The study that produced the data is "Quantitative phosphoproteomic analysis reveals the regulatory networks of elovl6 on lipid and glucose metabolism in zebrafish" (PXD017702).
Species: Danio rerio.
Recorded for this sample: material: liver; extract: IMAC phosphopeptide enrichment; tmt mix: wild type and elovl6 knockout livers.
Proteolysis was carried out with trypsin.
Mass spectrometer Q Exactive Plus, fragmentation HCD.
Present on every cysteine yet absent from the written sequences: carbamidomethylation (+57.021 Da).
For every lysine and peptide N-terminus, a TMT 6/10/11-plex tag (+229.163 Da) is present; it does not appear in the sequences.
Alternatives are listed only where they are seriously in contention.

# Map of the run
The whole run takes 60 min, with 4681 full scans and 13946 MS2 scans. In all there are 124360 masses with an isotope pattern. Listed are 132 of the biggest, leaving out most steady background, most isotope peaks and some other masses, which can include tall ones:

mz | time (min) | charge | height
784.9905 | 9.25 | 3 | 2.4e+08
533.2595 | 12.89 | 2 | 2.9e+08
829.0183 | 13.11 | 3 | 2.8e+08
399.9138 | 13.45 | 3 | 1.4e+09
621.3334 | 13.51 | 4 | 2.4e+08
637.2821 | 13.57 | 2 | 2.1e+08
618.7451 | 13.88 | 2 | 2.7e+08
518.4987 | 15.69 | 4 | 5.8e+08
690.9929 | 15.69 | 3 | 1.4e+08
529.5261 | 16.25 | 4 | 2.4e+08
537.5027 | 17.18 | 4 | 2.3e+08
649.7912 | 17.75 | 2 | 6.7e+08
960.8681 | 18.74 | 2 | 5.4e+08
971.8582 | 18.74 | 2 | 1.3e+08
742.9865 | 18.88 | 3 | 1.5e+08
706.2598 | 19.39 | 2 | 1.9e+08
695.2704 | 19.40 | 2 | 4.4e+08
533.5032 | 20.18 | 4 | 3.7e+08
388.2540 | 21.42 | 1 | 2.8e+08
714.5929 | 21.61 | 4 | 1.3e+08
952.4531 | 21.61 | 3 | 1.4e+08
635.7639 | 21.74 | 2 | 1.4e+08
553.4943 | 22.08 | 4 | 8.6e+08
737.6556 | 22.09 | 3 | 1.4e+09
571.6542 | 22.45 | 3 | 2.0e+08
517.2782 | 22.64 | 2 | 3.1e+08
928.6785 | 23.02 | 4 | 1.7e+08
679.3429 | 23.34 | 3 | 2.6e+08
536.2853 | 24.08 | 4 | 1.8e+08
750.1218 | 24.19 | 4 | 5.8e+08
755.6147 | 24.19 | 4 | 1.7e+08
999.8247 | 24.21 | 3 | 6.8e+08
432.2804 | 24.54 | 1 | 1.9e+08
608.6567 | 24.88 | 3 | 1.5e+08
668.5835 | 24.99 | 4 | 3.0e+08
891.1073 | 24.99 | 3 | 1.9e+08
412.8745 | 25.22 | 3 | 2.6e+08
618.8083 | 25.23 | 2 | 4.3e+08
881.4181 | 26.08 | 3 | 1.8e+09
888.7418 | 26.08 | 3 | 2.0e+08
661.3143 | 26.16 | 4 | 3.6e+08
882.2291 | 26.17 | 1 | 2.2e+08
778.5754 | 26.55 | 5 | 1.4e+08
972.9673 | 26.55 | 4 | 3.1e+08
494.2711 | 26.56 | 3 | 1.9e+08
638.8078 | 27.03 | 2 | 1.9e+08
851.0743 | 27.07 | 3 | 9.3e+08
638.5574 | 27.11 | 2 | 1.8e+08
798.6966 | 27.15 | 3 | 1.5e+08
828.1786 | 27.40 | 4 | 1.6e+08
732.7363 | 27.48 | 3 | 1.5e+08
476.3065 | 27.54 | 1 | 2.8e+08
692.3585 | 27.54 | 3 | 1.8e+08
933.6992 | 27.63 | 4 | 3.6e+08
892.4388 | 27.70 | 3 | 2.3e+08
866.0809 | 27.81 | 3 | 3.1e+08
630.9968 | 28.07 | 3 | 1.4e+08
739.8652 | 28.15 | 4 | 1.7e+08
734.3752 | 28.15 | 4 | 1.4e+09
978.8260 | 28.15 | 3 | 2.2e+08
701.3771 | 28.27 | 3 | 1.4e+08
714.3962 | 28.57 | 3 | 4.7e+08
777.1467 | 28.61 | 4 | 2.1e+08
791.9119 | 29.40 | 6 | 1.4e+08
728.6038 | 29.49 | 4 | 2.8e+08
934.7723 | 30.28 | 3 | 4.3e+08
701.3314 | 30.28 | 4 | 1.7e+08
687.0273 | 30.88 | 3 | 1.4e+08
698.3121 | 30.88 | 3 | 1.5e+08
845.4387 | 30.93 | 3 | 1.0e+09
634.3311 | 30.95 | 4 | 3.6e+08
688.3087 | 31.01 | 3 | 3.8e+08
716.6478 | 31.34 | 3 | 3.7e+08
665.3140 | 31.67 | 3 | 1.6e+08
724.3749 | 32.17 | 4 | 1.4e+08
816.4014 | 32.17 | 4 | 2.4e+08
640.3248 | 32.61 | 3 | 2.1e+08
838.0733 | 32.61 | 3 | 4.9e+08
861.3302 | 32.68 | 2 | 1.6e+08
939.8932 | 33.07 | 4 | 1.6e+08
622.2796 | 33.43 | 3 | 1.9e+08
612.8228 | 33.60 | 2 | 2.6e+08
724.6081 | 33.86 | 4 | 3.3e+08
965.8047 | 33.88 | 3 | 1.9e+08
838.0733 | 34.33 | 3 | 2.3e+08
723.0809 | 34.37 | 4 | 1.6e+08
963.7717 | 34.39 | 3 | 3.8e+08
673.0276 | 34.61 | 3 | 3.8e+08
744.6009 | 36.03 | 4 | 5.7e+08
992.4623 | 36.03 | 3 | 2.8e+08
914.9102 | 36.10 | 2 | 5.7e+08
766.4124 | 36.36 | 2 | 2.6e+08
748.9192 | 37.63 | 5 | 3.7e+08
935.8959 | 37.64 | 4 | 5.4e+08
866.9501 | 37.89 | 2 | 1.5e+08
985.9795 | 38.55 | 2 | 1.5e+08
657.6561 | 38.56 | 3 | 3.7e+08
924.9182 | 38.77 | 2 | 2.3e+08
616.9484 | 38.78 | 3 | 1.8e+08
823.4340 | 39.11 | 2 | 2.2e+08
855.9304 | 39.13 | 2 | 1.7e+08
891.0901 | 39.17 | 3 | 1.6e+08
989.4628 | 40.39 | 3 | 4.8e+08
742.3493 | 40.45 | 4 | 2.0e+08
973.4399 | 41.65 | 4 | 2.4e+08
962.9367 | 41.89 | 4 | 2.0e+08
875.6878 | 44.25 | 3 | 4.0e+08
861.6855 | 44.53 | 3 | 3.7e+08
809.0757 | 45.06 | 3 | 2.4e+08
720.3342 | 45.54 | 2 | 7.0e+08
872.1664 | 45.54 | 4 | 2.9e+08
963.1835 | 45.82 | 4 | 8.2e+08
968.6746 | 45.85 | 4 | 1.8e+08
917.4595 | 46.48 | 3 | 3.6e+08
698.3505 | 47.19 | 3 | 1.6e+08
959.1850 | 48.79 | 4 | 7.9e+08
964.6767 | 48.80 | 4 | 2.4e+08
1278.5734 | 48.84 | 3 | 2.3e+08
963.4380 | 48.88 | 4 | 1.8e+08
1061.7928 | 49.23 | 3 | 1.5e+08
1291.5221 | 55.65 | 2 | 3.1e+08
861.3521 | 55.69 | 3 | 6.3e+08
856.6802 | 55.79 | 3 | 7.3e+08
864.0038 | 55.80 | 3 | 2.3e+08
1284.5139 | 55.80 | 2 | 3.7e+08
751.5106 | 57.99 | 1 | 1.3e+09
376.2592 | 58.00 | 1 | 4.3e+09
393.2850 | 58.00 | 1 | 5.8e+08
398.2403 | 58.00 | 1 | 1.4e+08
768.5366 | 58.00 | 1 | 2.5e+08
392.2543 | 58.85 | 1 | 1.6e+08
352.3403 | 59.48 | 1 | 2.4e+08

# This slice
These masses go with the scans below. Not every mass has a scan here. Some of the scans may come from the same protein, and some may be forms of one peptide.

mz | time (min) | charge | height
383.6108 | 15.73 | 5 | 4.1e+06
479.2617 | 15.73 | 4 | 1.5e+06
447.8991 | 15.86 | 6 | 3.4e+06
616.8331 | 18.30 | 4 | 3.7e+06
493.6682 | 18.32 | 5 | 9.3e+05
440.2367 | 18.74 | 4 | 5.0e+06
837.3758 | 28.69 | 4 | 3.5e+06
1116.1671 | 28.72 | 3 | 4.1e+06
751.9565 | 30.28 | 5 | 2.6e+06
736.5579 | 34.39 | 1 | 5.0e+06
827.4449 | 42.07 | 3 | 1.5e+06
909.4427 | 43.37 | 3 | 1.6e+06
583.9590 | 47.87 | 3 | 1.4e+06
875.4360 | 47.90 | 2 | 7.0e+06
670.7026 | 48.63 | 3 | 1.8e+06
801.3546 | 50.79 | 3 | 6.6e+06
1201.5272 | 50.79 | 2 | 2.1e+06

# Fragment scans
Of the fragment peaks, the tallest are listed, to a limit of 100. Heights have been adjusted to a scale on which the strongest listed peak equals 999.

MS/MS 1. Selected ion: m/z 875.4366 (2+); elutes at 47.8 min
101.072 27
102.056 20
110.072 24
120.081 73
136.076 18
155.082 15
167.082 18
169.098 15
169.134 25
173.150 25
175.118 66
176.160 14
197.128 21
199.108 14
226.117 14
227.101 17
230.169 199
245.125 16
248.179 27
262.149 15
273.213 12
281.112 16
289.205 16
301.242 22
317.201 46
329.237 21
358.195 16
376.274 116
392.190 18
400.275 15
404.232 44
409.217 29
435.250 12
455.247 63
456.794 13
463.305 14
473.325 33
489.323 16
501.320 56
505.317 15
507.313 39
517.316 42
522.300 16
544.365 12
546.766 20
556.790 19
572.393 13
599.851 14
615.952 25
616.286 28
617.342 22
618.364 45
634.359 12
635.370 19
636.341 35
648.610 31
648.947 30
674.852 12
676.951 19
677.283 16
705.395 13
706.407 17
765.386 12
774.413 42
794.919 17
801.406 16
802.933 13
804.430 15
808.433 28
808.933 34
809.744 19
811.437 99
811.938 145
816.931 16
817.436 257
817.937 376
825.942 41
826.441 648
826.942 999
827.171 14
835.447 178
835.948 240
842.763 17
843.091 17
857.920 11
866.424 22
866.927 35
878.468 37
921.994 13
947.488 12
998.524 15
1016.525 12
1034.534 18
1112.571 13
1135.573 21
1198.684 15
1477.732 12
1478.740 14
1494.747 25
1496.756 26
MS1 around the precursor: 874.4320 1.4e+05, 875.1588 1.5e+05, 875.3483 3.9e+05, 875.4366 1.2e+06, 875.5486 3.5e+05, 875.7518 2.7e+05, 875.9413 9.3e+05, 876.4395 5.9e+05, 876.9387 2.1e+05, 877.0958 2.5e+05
Ion assignments: 175.12 is y1, 262.15 is y2, 409.22 is y3, 522.30 is y4, 636.34 is y5, 765.39 is y6, 878.47 is y7, 317.20 is b1, 404.23 is b2, 517.32 is b3, 618.36 is b4, 705.40 is b5, 245.13 is y2-NH3, 392.19 is y3-NH3, 947.49 is y8-H3PO4, 1135.57 is y10-H3PO4, 774.41 is b6-H3PO4, 289.21 is a1, 489.32 is a3, 826.44 is parent-H3PO4++, 866.42 is parent-H2O++, 102.06 is immonium E, 120.08 is immonium F, 230.17 is intact tag, 826.94 is parent-H3PO4++ M+1, 866.93 is parent-H2O++ M+1
Proposed peptide: SSLTSS(ph)LENIFSR
Match confidence: very high, 98%

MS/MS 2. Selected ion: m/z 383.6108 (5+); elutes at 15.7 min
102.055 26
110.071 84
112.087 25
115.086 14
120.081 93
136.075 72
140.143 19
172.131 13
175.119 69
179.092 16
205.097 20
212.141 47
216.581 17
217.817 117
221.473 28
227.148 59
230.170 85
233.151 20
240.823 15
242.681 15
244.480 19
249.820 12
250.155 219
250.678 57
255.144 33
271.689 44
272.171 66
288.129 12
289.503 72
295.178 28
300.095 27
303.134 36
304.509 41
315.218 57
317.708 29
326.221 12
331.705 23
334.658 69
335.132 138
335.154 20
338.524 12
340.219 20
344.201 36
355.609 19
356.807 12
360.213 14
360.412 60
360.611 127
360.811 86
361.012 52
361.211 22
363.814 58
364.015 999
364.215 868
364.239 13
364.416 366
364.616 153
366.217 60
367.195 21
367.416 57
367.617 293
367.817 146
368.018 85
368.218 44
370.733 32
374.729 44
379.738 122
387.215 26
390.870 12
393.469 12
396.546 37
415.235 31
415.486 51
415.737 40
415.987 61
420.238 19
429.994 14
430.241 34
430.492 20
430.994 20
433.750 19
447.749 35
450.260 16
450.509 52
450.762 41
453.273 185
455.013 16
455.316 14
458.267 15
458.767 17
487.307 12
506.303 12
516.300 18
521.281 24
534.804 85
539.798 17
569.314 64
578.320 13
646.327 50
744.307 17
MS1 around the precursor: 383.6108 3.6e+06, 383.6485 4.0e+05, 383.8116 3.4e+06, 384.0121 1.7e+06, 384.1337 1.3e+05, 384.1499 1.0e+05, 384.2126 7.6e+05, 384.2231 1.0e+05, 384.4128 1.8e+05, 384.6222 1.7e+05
Ion assignments: 175.12 is y1, 272.17 is y2, 315.22 is y3++, 379.74 is y4++, 453.27 is y5++, 534.80 is y6++, 271.69 is b2++, 340.22 is b3++, 227.15 is b3+++, 255.14 is y2-NH3, 370.73 is y4-H2O++, 569.31 is y7-H3PO4++, 331.71 is b3-NH3++, 374.73 is b4-H3PO4++, 364.02 is parent-H3PO4^5, 102.06 is immonium E, 110.07 is immonium H, 112.09 is immonium R-NH3, 120.08 is immonium F, 136.08 is immonium Y, 230.17 is intact tag, 364.22 is parent-H3PO4^5 M+1, 364.42 is parent-H3PO4^5 M+2, 364.62 is parent-H3PO4^5 M+3
Proposed peptide: RRHS(ph)YFEKPR
Match confidence: high, 90%

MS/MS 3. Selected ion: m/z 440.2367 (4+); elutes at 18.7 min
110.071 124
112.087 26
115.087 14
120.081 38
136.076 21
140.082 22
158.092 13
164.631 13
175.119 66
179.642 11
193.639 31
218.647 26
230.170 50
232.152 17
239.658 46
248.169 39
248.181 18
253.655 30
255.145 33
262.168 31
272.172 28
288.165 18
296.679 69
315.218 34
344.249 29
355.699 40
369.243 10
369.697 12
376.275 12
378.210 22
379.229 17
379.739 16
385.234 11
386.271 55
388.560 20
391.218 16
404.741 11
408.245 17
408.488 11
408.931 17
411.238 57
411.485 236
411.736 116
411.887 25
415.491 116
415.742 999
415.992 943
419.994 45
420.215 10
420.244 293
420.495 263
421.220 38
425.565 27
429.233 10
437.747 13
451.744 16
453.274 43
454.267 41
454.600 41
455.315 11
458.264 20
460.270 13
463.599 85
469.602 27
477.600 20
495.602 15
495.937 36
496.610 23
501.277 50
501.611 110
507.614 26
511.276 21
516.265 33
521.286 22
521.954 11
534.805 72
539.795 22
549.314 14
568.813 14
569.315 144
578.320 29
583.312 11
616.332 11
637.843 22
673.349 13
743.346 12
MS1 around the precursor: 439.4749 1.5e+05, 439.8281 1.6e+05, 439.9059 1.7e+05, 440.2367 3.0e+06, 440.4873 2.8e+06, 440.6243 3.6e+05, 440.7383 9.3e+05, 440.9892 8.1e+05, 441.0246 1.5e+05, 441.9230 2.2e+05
Compared with scan 2, this peptide measures about 156.10 Da lighter. Shared peaks include scan 2's y1, y2, y3++, y4++, y5++ and y6++. Shifted by that mass, divided by the ion's charge: that scan's b2++ to 193.64 (b1++ here), b3++ to 262.17 (b2++ here).
Ion assignments: 175.12 is y1, 272.17 is y2, 315.22 is y3++, 379.74 is y4++, 453.27 is y5++, 534.81 is y6++, 386.27 is b1, 193.64 is b1++, 262.17 is b2++, 158.09 is y1-NH3, 255.15 is y2-NH3, 569.32 is y7-H3PO4++, 637.84 is y8-H3PO4++, 253.66 is b2-NH3++, 296.68 is b3-H3PO4++, 378.21 is b4-H3PO4++, 451.74 is b5-H3PO4++, 516.27 is b6-H3PO4++, 415.74 is parent-H3PO4++++, 110.07 is immonium H, 112.09 is immonium R-NH3, 120.08 is immonium F, 136.08 is immonium Y, 230.17 is intact tag, 415.99 is parent-H3PO4++++ M+1
Proposed peptide: RHS(ph)YFEKPR
Match confidence: very high, 99%

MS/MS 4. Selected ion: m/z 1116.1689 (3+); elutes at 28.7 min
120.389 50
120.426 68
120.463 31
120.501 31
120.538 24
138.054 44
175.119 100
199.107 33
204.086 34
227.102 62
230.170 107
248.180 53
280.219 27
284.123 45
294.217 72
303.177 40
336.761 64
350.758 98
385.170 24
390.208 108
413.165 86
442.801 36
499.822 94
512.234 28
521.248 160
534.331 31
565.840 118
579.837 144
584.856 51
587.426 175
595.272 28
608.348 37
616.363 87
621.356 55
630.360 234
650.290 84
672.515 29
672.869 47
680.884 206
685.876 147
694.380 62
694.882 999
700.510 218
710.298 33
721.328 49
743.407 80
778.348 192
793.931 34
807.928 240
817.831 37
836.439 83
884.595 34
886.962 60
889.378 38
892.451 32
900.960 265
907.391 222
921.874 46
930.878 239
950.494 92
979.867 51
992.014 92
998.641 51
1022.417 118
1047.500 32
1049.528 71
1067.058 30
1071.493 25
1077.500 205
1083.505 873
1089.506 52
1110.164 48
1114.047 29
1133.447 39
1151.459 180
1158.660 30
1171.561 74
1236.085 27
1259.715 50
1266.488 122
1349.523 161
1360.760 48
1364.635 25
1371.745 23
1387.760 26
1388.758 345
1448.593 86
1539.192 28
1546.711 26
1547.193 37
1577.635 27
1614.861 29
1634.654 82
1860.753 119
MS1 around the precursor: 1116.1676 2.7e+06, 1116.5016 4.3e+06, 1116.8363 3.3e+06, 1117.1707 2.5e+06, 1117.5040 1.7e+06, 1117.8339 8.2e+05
Ion assignments: 175.12 is y1, 303.18 is y2, 390.21 is y3, 521.25 is y4, 650.29 is y5, 721.33 is y6, 778.35 is y7, 907.39 is y8, 1022.42 is y9, 1151.46 is y10, 1266.49 is y11, 979.87 is y17++, 587.43 is b1, 294.22 is b1++, 700.51 is b2, 350.76 is b2++, 884.60 is b4, 442.80 is b4++, 998.64 is b5, 499.82 is b5++, 1158.66 is b6, 579.84 is b6++, 1259.72 is b7, 630.36 is b7++, 1388.76 is b8, 694.88 is b8++, 743.41 is b9++, 1614.86 is b10, 807.93 is b10++, 836.44 is b11++, 900.96 is b12++, 950.49 is b13++, 889.38 is y8-H2O, 1133.45 is y10-H2O, 1349.52 is y12-H3PO4, 1448.59 is y13-H3PO4, 1577.64 is y14-H3PO4, 1634.65 is y15-H3PO4, 817.83 is y15-H3PO4++, 1860.75 is y17-H3PO4, 930.88 is y17-H3PO4++, 621.36 is b7-H2O++, 685.88 is b8-H2O++, 892.45 is b12-NH3++, 992.01 is b14-H3PO4++, 1049.53 is b15-H3PO4++, 1089.51 is b15-H2O++, 1114.05 is b16-H3PO4++, 1171.56 is b17-H3PO4++, 1236.09 is b18-H3PO4++, 1364.64 is b21-H3PO4++, 672.52 is a2, 1360.76 is a8, 1083.51 is parent-H3PO4+++, 1110.16 is parent-H2O+++, 199.11 is int(EP-CO), 227.10 is int(EP), 284.12 is int(PEG), 413.17 is int(EPEG), 512.23 is int(PEGEV), 230.17 is intact tag
Proposed peptide: KLPSNCTEPEGEVT(ph)DEDEGAEMSQR
Match confidence: very high, 99%

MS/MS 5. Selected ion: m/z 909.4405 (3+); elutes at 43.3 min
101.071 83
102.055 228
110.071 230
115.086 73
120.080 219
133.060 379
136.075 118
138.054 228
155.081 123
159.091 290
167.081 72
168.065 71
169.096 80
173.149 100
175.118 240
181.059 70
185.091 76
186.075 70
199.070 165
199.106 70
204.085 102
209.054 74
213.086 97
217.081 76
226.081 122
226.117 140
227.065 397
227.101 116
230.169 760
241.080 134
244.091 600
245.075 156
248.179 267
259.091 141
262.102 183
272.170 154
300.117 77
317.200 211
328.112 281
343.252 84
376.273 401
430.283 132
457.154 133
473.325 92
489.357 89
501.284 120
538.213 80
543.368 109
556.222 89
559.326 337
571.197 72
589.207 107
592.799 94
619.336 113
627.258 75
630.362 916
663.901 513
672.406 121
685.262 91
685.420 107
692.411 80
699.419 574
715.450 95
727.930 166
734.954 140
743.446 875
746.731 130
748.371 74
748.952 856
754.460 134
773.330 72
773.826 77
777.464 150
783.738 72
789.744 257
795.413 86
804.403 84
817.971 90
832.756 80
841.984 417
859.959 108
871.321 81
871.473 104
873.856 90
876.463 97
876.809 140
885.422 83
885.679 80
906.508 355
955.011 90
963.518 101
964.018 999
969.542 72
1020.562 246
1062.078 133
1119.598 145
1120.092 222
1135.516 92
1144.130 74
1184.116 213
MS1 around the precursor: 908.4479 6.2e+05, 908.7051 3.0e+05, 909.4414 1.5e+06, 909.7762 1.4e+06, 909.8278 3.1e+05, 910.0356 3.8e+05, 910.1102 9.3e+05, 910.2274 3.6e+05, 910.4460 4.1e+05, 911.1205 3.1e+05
Ion assignments: 133.06 is y1, 262.10 is y2, 317.20 is b1, 430.28 is b2, 559.33 is b3, 630.36 is b4, 743.45 is b5, 969.54 is b7, 663.90 is b8++, 699.42 is b9++, 748.95 is b10++, 777.46 is b11++, 841.98 is b12++, 906.51 is b13++, 964.02 is b14++, 1020.56 is b15++, 244.09 is y2-H2O, 245.08 is y2-NH3, 589.21 is y5-H3PO4, 955.01 is b14-H2O++, 1062.08 is b16-H3PO4++, 1119.60 is b17-H3PO4++, 1184.12 is b18-H3PO4++, 715.45 is a5, 199.11 is int(PE-CO), 227.10 is int(PE), 241.08 is int(EE-H2O), 259.09 is int(EE), 754.46 is int(PEKAV), 102.06 is immonium E, 230.17 is intact tag, 1120.09 is b17-H3PO4++ M+1
Proposed peptide: SLEAIPEKAVGEEDIT(ph)DEEN
Match confidence: very high, 99%

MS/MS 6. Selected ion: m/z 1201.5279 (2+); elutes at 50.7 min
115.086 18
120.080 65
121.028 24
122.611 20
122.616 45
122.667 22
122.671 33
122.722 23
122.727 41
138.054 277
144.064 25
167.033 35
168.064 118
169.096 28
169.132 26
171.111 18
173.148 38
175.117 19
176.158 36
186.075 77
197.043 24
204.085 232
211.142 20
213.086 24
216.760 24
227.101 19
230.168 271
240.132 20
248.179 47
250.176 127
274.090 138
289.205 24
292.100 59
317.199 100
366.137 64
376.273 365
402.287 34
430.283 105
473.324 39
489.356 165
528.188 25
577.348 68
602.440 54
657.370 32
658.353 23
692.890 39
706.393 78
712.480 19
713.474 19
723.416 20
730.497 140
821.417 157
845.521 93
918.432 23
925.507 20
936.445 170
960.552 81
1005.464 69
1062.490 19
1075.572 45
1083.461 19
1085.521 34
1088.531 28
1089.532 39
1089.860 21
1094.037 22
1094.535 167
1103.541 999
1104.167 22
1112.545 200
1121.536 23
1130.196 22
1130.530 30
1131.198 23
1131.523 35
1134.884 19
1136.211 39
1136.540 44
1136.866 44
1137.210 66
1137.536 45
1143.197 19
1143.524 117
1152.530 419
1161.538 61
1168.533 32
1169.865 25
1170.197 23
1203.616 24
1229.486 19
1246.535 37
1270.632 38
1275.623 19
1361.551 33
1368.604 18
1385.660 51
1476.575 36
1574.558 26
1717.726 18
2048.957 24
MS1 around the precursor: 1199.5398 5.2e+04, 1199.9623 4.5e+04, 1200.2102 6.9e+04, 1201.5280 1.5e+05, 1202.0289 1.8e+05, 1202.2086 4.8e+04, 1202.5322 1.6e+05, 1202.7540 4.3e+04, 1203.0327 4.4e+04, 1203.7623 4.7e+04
Ion assignments: 376.27 is y1, 489.36 is y2, 602.44 is y3, 730.50 is y4, 845.52 is y5, 960.55 is y6, 1075.57 is y7, 317.20 is b1, 430.28 is b2, 577.35 is b3, 706.39 is b4, 821.42 is b5, 936.45 is b6, 713.47 is y4-NH3, 1368.60 is y10-H3PO4, 918.43 is b6-H2O, 1005.46 is b7-H3PO4, 1062.49 is b8-H3PO4, 1229.49 is b9-H3PO4, 1574.56 is b12-H3PO4, 289.21 is a1, 402.29 is a2, 1152.53 is parent-H3PO4++, 120.08 is immonium F, 230.17 is intact tag
Proposed peptide: SLFEDDS(ph)GS(ph)DDDQILK
Match confidence: very high, 99%

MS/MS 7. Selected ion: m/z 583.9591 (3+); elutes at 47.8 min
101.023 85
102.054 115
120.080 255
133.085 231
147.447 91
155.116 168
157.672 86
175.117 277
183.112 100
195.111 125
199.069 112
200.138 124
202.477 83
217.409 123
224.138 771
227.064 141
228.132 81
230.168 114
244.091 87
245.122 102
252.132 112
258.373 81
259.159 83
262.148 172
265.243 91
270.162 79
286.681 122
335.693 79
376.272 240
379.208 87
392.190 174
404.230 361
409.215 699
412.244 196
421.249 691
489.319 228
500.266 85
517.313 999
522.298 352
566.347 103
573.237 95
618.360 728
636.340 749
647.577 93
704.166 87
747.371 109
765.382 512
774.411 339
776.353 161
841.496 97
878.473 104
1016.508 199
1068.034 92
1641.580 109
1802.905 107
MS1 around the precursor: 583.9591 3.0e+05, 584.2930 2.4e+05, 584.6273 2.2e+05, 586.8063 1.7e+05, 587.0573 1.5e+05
The same neutral mass as scan 1, at another charge and at about the same time. The peaks in common include scan 1's b3, b4, y1, y2, y3, y4, y5 and y6.
Ion assignments: 175.12 is y1, 262.15 is y2, 409.22 is y3, 522.30 is y4, 636.34 is y5, 765.38 is y6, 404.23 is b2, 517.31 is b3, 618.36 is b4, 245.12 is y2-NH3, 392.19 is y3-NH3, 747.37 is y6-H2O, 774.41 is b6-H3PO4, 489.32 is a3, 200.14 is int(NI-CO), 228.13 is int(NI), 244.09 is int(EN), 102.05 is immonium E, 120.08 is immonium F, 230.17 is intact tag
Proposed peptide: SSLTSS(ph)LENIFSR
Match confidence: low, 55%
Runners-up: SSLTS(ph)SLENIFSR (low, 40%)
Localization is not certain.

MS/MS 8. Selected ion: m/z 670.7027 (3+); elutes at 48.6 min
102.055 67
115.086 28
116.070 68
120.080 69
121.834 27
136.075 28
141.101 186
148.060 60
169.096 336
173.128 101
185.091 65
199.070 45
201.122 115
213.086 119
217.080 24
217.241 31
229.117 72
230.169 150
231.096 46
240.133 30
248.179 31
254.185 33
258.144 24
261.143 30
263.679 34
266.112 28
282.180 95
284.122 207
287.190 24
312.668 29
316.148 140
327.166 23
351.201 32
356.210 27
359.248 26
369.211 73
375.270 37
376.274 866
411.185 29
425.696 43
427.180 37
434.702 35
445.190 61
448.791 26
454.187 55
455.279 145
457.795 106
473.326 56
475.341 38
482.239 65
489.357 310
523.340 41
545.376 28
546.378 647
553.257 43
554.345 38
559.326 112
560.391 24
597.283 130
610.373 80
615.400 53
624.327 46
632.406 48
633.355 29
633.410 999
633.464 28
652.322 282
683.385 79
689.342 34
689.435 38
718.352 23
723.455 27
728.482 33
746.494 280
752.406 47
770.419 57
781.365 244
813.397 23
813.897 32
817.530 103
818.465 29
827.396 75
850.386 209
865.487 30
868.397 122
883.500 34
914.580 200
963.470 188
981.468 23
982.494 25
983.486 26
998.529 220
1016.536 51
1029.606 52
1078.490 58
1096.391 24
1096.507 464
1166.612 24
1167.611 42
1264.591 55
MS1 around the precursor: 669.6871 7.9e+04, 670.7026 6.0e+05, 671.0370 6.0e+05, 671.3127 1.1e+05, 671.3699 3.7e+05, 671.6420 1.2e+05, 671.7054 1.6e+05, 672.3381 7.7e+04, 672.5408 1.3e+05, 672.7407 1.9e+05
Ion assignments: 376.27 is y1, 489.36 is y2, 546.38 is y3, 633.41 is y4, 746.49 is y5, 817.53 is y6, 914.58 is y7, 457.80 is y7++, 1029.61 is y8, 287.19 is b1, 454.19 is b2, 553.26 is b3, 652.32 is b4, 781.37 is b5, 868.40 is b6, 1096.51 is b8, 1264.59 is b10, 359.25 is y1-NH3, 615.40 is y4-H2O, 728.48 is y5-H2O, 448.79 is y7-H2O++, 356.21 is b2-H3PO4, 455.28 is b3-H3PO4, 554.35 is b4-H3PO4, 683.39 is b5-H3PO4, 770.42 is b6-H3PO4, 850.39 is b6-H2O, 883.50 is b7-H3PO4, 963.47 is b7-H2O, 998.53 is b8-H3PO4, 1078.49 is b8-H2O, 1166.61 is b10-H3PO4, 624.33 is a4, 141.10 is int(PA-CO), 169.10 is int(PA), 173.13 is int(SI-CO), 185.09 is int(DP-CO), 199.07 is int(ES-H2O), 201.12 is int(SI), 213.09 is int(DP), 217.08 is int(ES), 229.12 is int(VE), 240.13 is int(LSG-H2O), 258.14 is int(LSG), 282.18 is int(PAL), 284.12 is int(DPA), 316.15 is int(VES), 369.21 is int(PALS), 445.19 is int(ESID), 102.06 is immonium E, 230.17 is intact tag
Proposed peptide: GS(ph)VVESIDPALSGIK
Match confidence: very high, 99%

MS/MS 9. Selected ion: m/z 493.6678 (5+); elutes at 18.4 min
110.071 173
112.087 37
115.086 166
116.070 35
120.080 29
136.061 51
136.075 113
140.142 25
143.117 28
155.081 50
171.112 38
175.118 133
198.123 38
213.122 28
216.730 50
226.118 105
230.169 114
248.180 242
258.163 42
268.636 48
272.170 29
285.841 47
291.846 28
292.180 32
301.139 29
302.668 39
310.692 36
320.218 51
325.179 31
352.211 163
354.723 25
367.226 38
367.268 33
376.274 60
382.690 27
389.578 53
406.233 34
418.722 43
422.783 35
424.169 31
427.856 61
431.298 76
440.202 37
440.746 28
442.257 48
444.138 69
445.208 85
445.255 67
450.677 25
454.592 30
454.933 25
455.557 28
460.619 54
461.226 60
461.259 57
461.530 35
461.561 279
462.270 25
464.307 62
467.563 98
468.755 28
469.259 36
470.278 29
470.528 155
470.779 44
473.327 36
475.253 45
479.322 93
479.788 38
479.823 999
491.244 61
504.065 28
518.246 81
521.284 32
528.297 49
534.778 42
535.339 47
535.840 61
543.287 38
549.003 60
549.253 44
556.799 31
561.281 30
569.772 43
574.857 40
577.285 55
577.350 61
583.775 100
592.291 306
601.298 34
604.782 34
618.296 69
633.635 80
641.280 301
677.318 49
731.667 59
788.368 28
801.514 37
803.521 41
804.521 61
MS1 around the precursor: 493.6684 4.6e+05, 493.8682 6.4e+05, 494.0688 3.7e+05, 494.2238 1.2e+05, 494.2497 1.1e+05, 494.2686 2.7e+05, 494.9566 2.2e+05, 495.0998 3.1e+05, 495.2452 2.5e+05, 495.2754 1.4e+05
Ion assignments: 376.27 is y1, 367.27 is y2++, 431.30 is y3++, 479.82 is y4++, 320.22 is b3++, 461.23 is b5++, 518.25 is b7++, 641.28 is b9++, 427.86 is b9+++, 422.78 is y3-NH3++, 535.34 is y5-NH3++, 354.72 is b4-H3PO4++, 440.75 is b6-H3PO4++, 469.26 is b7-H3PO4++, 534.78 is b8-H3PO4++, 592.29 is b9-H3PO4++, 112.09 is immonium R-NH3, 230.17 is intact tag, 535.84 is y5-NH3++ M+1
Proposed peptide: RRPS(ph)DGGMDPQPQKK
Match confidence: very high, 99%

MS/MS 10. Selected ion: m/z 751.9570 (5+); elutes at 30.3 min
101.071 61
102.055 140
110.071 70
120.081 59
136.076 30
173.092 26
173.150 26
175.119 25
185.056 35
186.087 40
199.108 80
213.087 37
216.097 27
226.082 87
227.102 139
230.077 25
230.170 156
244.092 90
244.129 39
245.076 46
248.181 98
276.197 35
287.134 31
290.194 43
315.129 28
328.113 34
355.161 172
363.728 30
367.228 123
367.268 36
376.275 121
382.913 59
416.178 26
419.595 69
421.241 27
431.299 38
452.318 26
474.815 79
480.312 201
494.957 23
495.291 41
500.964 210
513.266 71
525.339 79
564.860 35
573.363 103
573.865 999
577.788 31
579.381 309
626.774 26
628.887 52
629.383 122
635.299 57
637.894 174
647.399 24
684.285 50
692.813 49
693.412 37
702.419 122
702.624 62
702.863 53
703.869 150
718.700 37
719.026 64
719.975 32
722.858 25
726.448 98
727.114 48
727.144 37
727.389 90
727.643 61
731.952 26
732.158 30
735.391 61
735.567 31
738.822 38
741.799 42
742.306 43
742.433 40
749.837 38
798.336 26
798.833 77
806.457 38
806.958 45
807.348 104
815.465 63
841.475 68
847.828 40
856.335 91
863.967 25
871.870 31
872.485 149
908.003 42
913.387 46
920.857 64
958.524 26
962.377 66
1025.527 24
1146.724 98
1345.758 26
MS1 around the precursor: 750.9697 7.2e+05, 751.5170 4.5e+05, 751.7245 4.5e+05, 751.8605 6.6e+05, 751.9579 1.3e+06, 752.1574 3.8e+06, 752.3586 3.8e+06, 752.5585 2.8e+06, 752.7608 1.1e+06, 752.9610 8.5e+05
Ion assignments: 376.28 is y1, 367.27 is y2++, 431.30 is y3++, 474.82 is y4++, 525.34 is y5++, 1146.72 is y6, 573.87 is y6++, 382.91 is y6+++, 637.89 is y7++, 702.42 is y8++, 500.96 is y9+++, 815.47 is y10++, 872.49 is y11++, 908.00 is y12++, 958.52 is y13++, 367.23 is b1, 480.31 is b2, 579.38 is b3, 290.19 is b3++, 726.45 is b4, 363.73 is b4++, 841.48 is b5, 421.24 is b5++, 626.77 is b8++, 684.29 is b9++, 741.80 is b10++, 856.34 is b12++, 920.86 is b13++, 564.86 is y6-H2O++, 628.89 is y7-H2O++, 629.38 is y7-NH3++, 693.41 is y8-H2O++, 742.43 is y9-NH3++, 806.46 is y10-H2O++, 863.97 is y11-NH3++, 1025.53 is b7-H3PO4, 513.27 is b7-H3PO4++, 577.79 is b8-H3PO4++, 635.30 is b9-H3PO4++, 692.81 is b10-H3PO4++, 749.84 is b11-H3PO4++, 807.35 is b12-H3PO4++, 847.83 is b12-NH3++, 871.87 is b13-H3PO4++, 962.38 is b14-H2O++, 452.32 is a2, 173.09 is int(TA), 186.09 is int(AN), 199.11 is int(PT), 216.10 is int(SQ), 226.08 is int(NE-H2O), 227.10 is int(EP), 230.08 is int(DN), 244.09 is int(NE), 245.08 is int(DE), 287.13 is int(TAN), 315.13 is int(ANE), 355.16 is int(PEQ), 416.18 is int(ETAN), 101.07 is immonium Q, 102.06 is immonium E, 110.07 is immonium H, 120.08 is immonium F, 230.17 is intact tag, 742.31 is b10++ M+1, 806.96 is y10-H2O++ M+1
Proposed peptide: HIVFDS(ph)DEDDNDETANEPEQPTSQKK
Match confidence: very high, 99%

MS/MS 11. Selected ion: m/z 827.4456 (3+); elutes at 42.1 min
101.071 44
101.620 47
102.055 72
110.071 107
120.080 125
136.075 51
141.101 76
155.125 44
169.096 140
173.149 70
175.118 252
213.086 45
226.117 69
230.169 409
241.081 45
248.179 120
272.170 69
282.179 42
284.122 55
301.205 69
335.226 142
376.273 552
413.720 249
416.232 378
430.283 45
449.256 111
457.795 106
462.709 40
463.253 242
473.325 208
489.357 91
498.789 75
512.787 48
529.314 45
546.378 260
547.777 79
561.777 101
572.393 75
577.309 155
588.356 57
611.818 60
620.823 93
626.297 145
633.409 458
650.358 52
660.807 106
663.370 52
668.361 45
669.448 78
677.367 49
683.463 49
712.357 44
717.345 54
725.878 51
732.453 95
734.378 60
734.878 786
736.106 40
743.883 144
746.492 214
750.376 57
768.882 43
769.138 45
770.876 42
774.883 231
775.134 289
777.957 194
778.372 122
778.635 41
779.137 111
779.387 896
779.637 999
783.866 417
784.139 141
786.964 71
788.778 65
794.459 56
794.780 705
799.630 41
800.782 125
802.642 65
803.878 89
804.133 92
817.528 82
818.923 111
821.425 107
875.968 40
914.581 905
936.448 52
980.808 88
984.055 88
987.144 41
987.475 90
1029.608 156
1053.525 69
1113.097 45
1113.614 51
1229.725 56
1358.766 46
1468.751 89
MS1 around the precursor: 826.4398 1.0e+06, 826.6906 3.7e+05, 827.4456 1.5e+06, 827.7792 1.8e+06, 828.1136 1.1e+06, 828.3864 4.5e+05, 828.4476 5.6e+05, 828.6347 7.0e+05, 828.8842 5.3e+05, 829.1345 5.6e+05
Compared with scan 8, this peptide measures about 470.23 Da heavier. The peaks in common include scan 8's y2, y3, y4, y5, y6, y7, y7++ and y8.
Ion assignments: 376.27 is y1, 489.36 is y2, 546.38 is y3, 633.41 is y4, 746.49 is y5, 817.53 is y6, 914.58 is y7, 457.80 is y7++, 1029.61 is y8, 1229.73 is y10, 1358.77 is y11, 301.21 is b1, 416.23 is b2, 462.71 is b6++, 561.78 is b8++, 626.30 is b9++, 783.87 is b12++, 984.06 is y17-H3PO4++, 413.72 is b6-H3PO4++, 463.25 is b7-H3PO4++, 512.79 is b8-H3PO4++, 577.31 is b9-H3PO4++, 620.82 is b10-H3PO4++, 660.81 is b10-H2O++, 677.37 is b11-H3PO4++, 717.35 is b11-H2O++, 1468.75 is b12-H3PO4, 734.88 is b12-H3PO4++, 818.92 is b14-H3PO4++, 987.48 is b17-H2O++, 794.78 is parent-H3PO4+++, 141.10 is int(PA-CO), 169.10 is int(PA), 213.09 is int(DP), 282.18 is int(PAL), 284.12 is int(DPA), 101.07 is immonium Q, 102.06 is immonium E, 230.17 is intact tag
Proposed peptide: ADQRGS(ph)VVESIDPALSGIK
Match confidence: very high, 99%

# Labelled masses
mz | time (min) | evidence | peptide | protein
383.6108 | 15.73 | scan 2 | RRHS(ph)YFEKPR | IK cytokine (Q860B9)
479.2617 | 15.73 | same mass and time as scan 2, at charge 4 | RRHS(ph)YFEKPR | IK cytokine (Q860B9)
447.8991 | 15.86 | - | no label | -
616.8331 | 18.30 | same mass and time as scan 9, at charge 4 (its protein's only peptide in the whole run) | RRPS(ph)DGGMDPQPQKK | tcf3b (rests on one peptide)
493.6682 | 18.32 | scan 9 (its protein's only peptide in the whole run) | RRPS(ph)DGGMDPQPQKK | tcf3b (rests on one peptide)
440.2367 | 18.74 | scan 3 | RHS(ph)YFEKPR | IK cytokine (Q860B9)
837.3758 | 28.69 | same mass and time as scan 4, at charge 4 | KLPSNCTEPEGEVT(ph)DEDEGAEMSQR | plcl2
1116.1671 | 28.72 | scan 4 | KLPSNCTEPEGEVT(ph)DEDEGAEMSQR | plcl2
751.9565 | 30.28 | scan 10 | HIVFDS(ph)DEDDNDETANEPEQPTSQKK | nol8
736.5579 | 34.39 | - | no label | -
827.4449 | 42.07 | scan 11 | ADQRGS(ph)VVESIDPALSGIK | patj
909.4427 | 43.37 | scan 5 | SLEAIPEKAVGEEDIT(ph)DEEN | plcl2
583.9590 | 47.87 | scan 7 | SSLTSS(ph)LENIFSR (site uncertain) | tbc1d4
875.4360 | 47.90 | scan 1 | SSLTSS(ph)LENIFSR | tbc1d4
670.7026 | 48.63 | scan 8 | GS(ph)VVESIDPALSGIK | patj
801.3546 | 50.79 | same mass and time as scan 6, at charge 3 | SLFEDDS(ph)GS(ph)DDDQILK | nol8
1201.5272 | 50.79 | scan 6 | SLFEDDS(ph)GS(ph)DDDQILK | nol8

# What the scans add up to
- Scans 2 and 3: 2 peptides of IK cytokine (ik, Q860B9). These scans cover residues 369-378 of its 548 residues.
- Scans 4 and 5: 2 peptides of Inactive phospholipase C-like protein 2 isoform X1 (plcl2, A0AC58HLJ2). These scans cover residues 534-558 and 1078-1097 of its 1097 residues.
- Scans 6 and 10: 2 peptides of Nucleolar protein 8 (nol8, A0A8M2BLC0). These scans cover residues 838-879 of its 1230 residues.
- Scans 8 and 11: 2 peptides of InaD-like protein isoform X1 (patj, A0AC58IDU7). These scans cover residues 484-502 of its 1914 residues.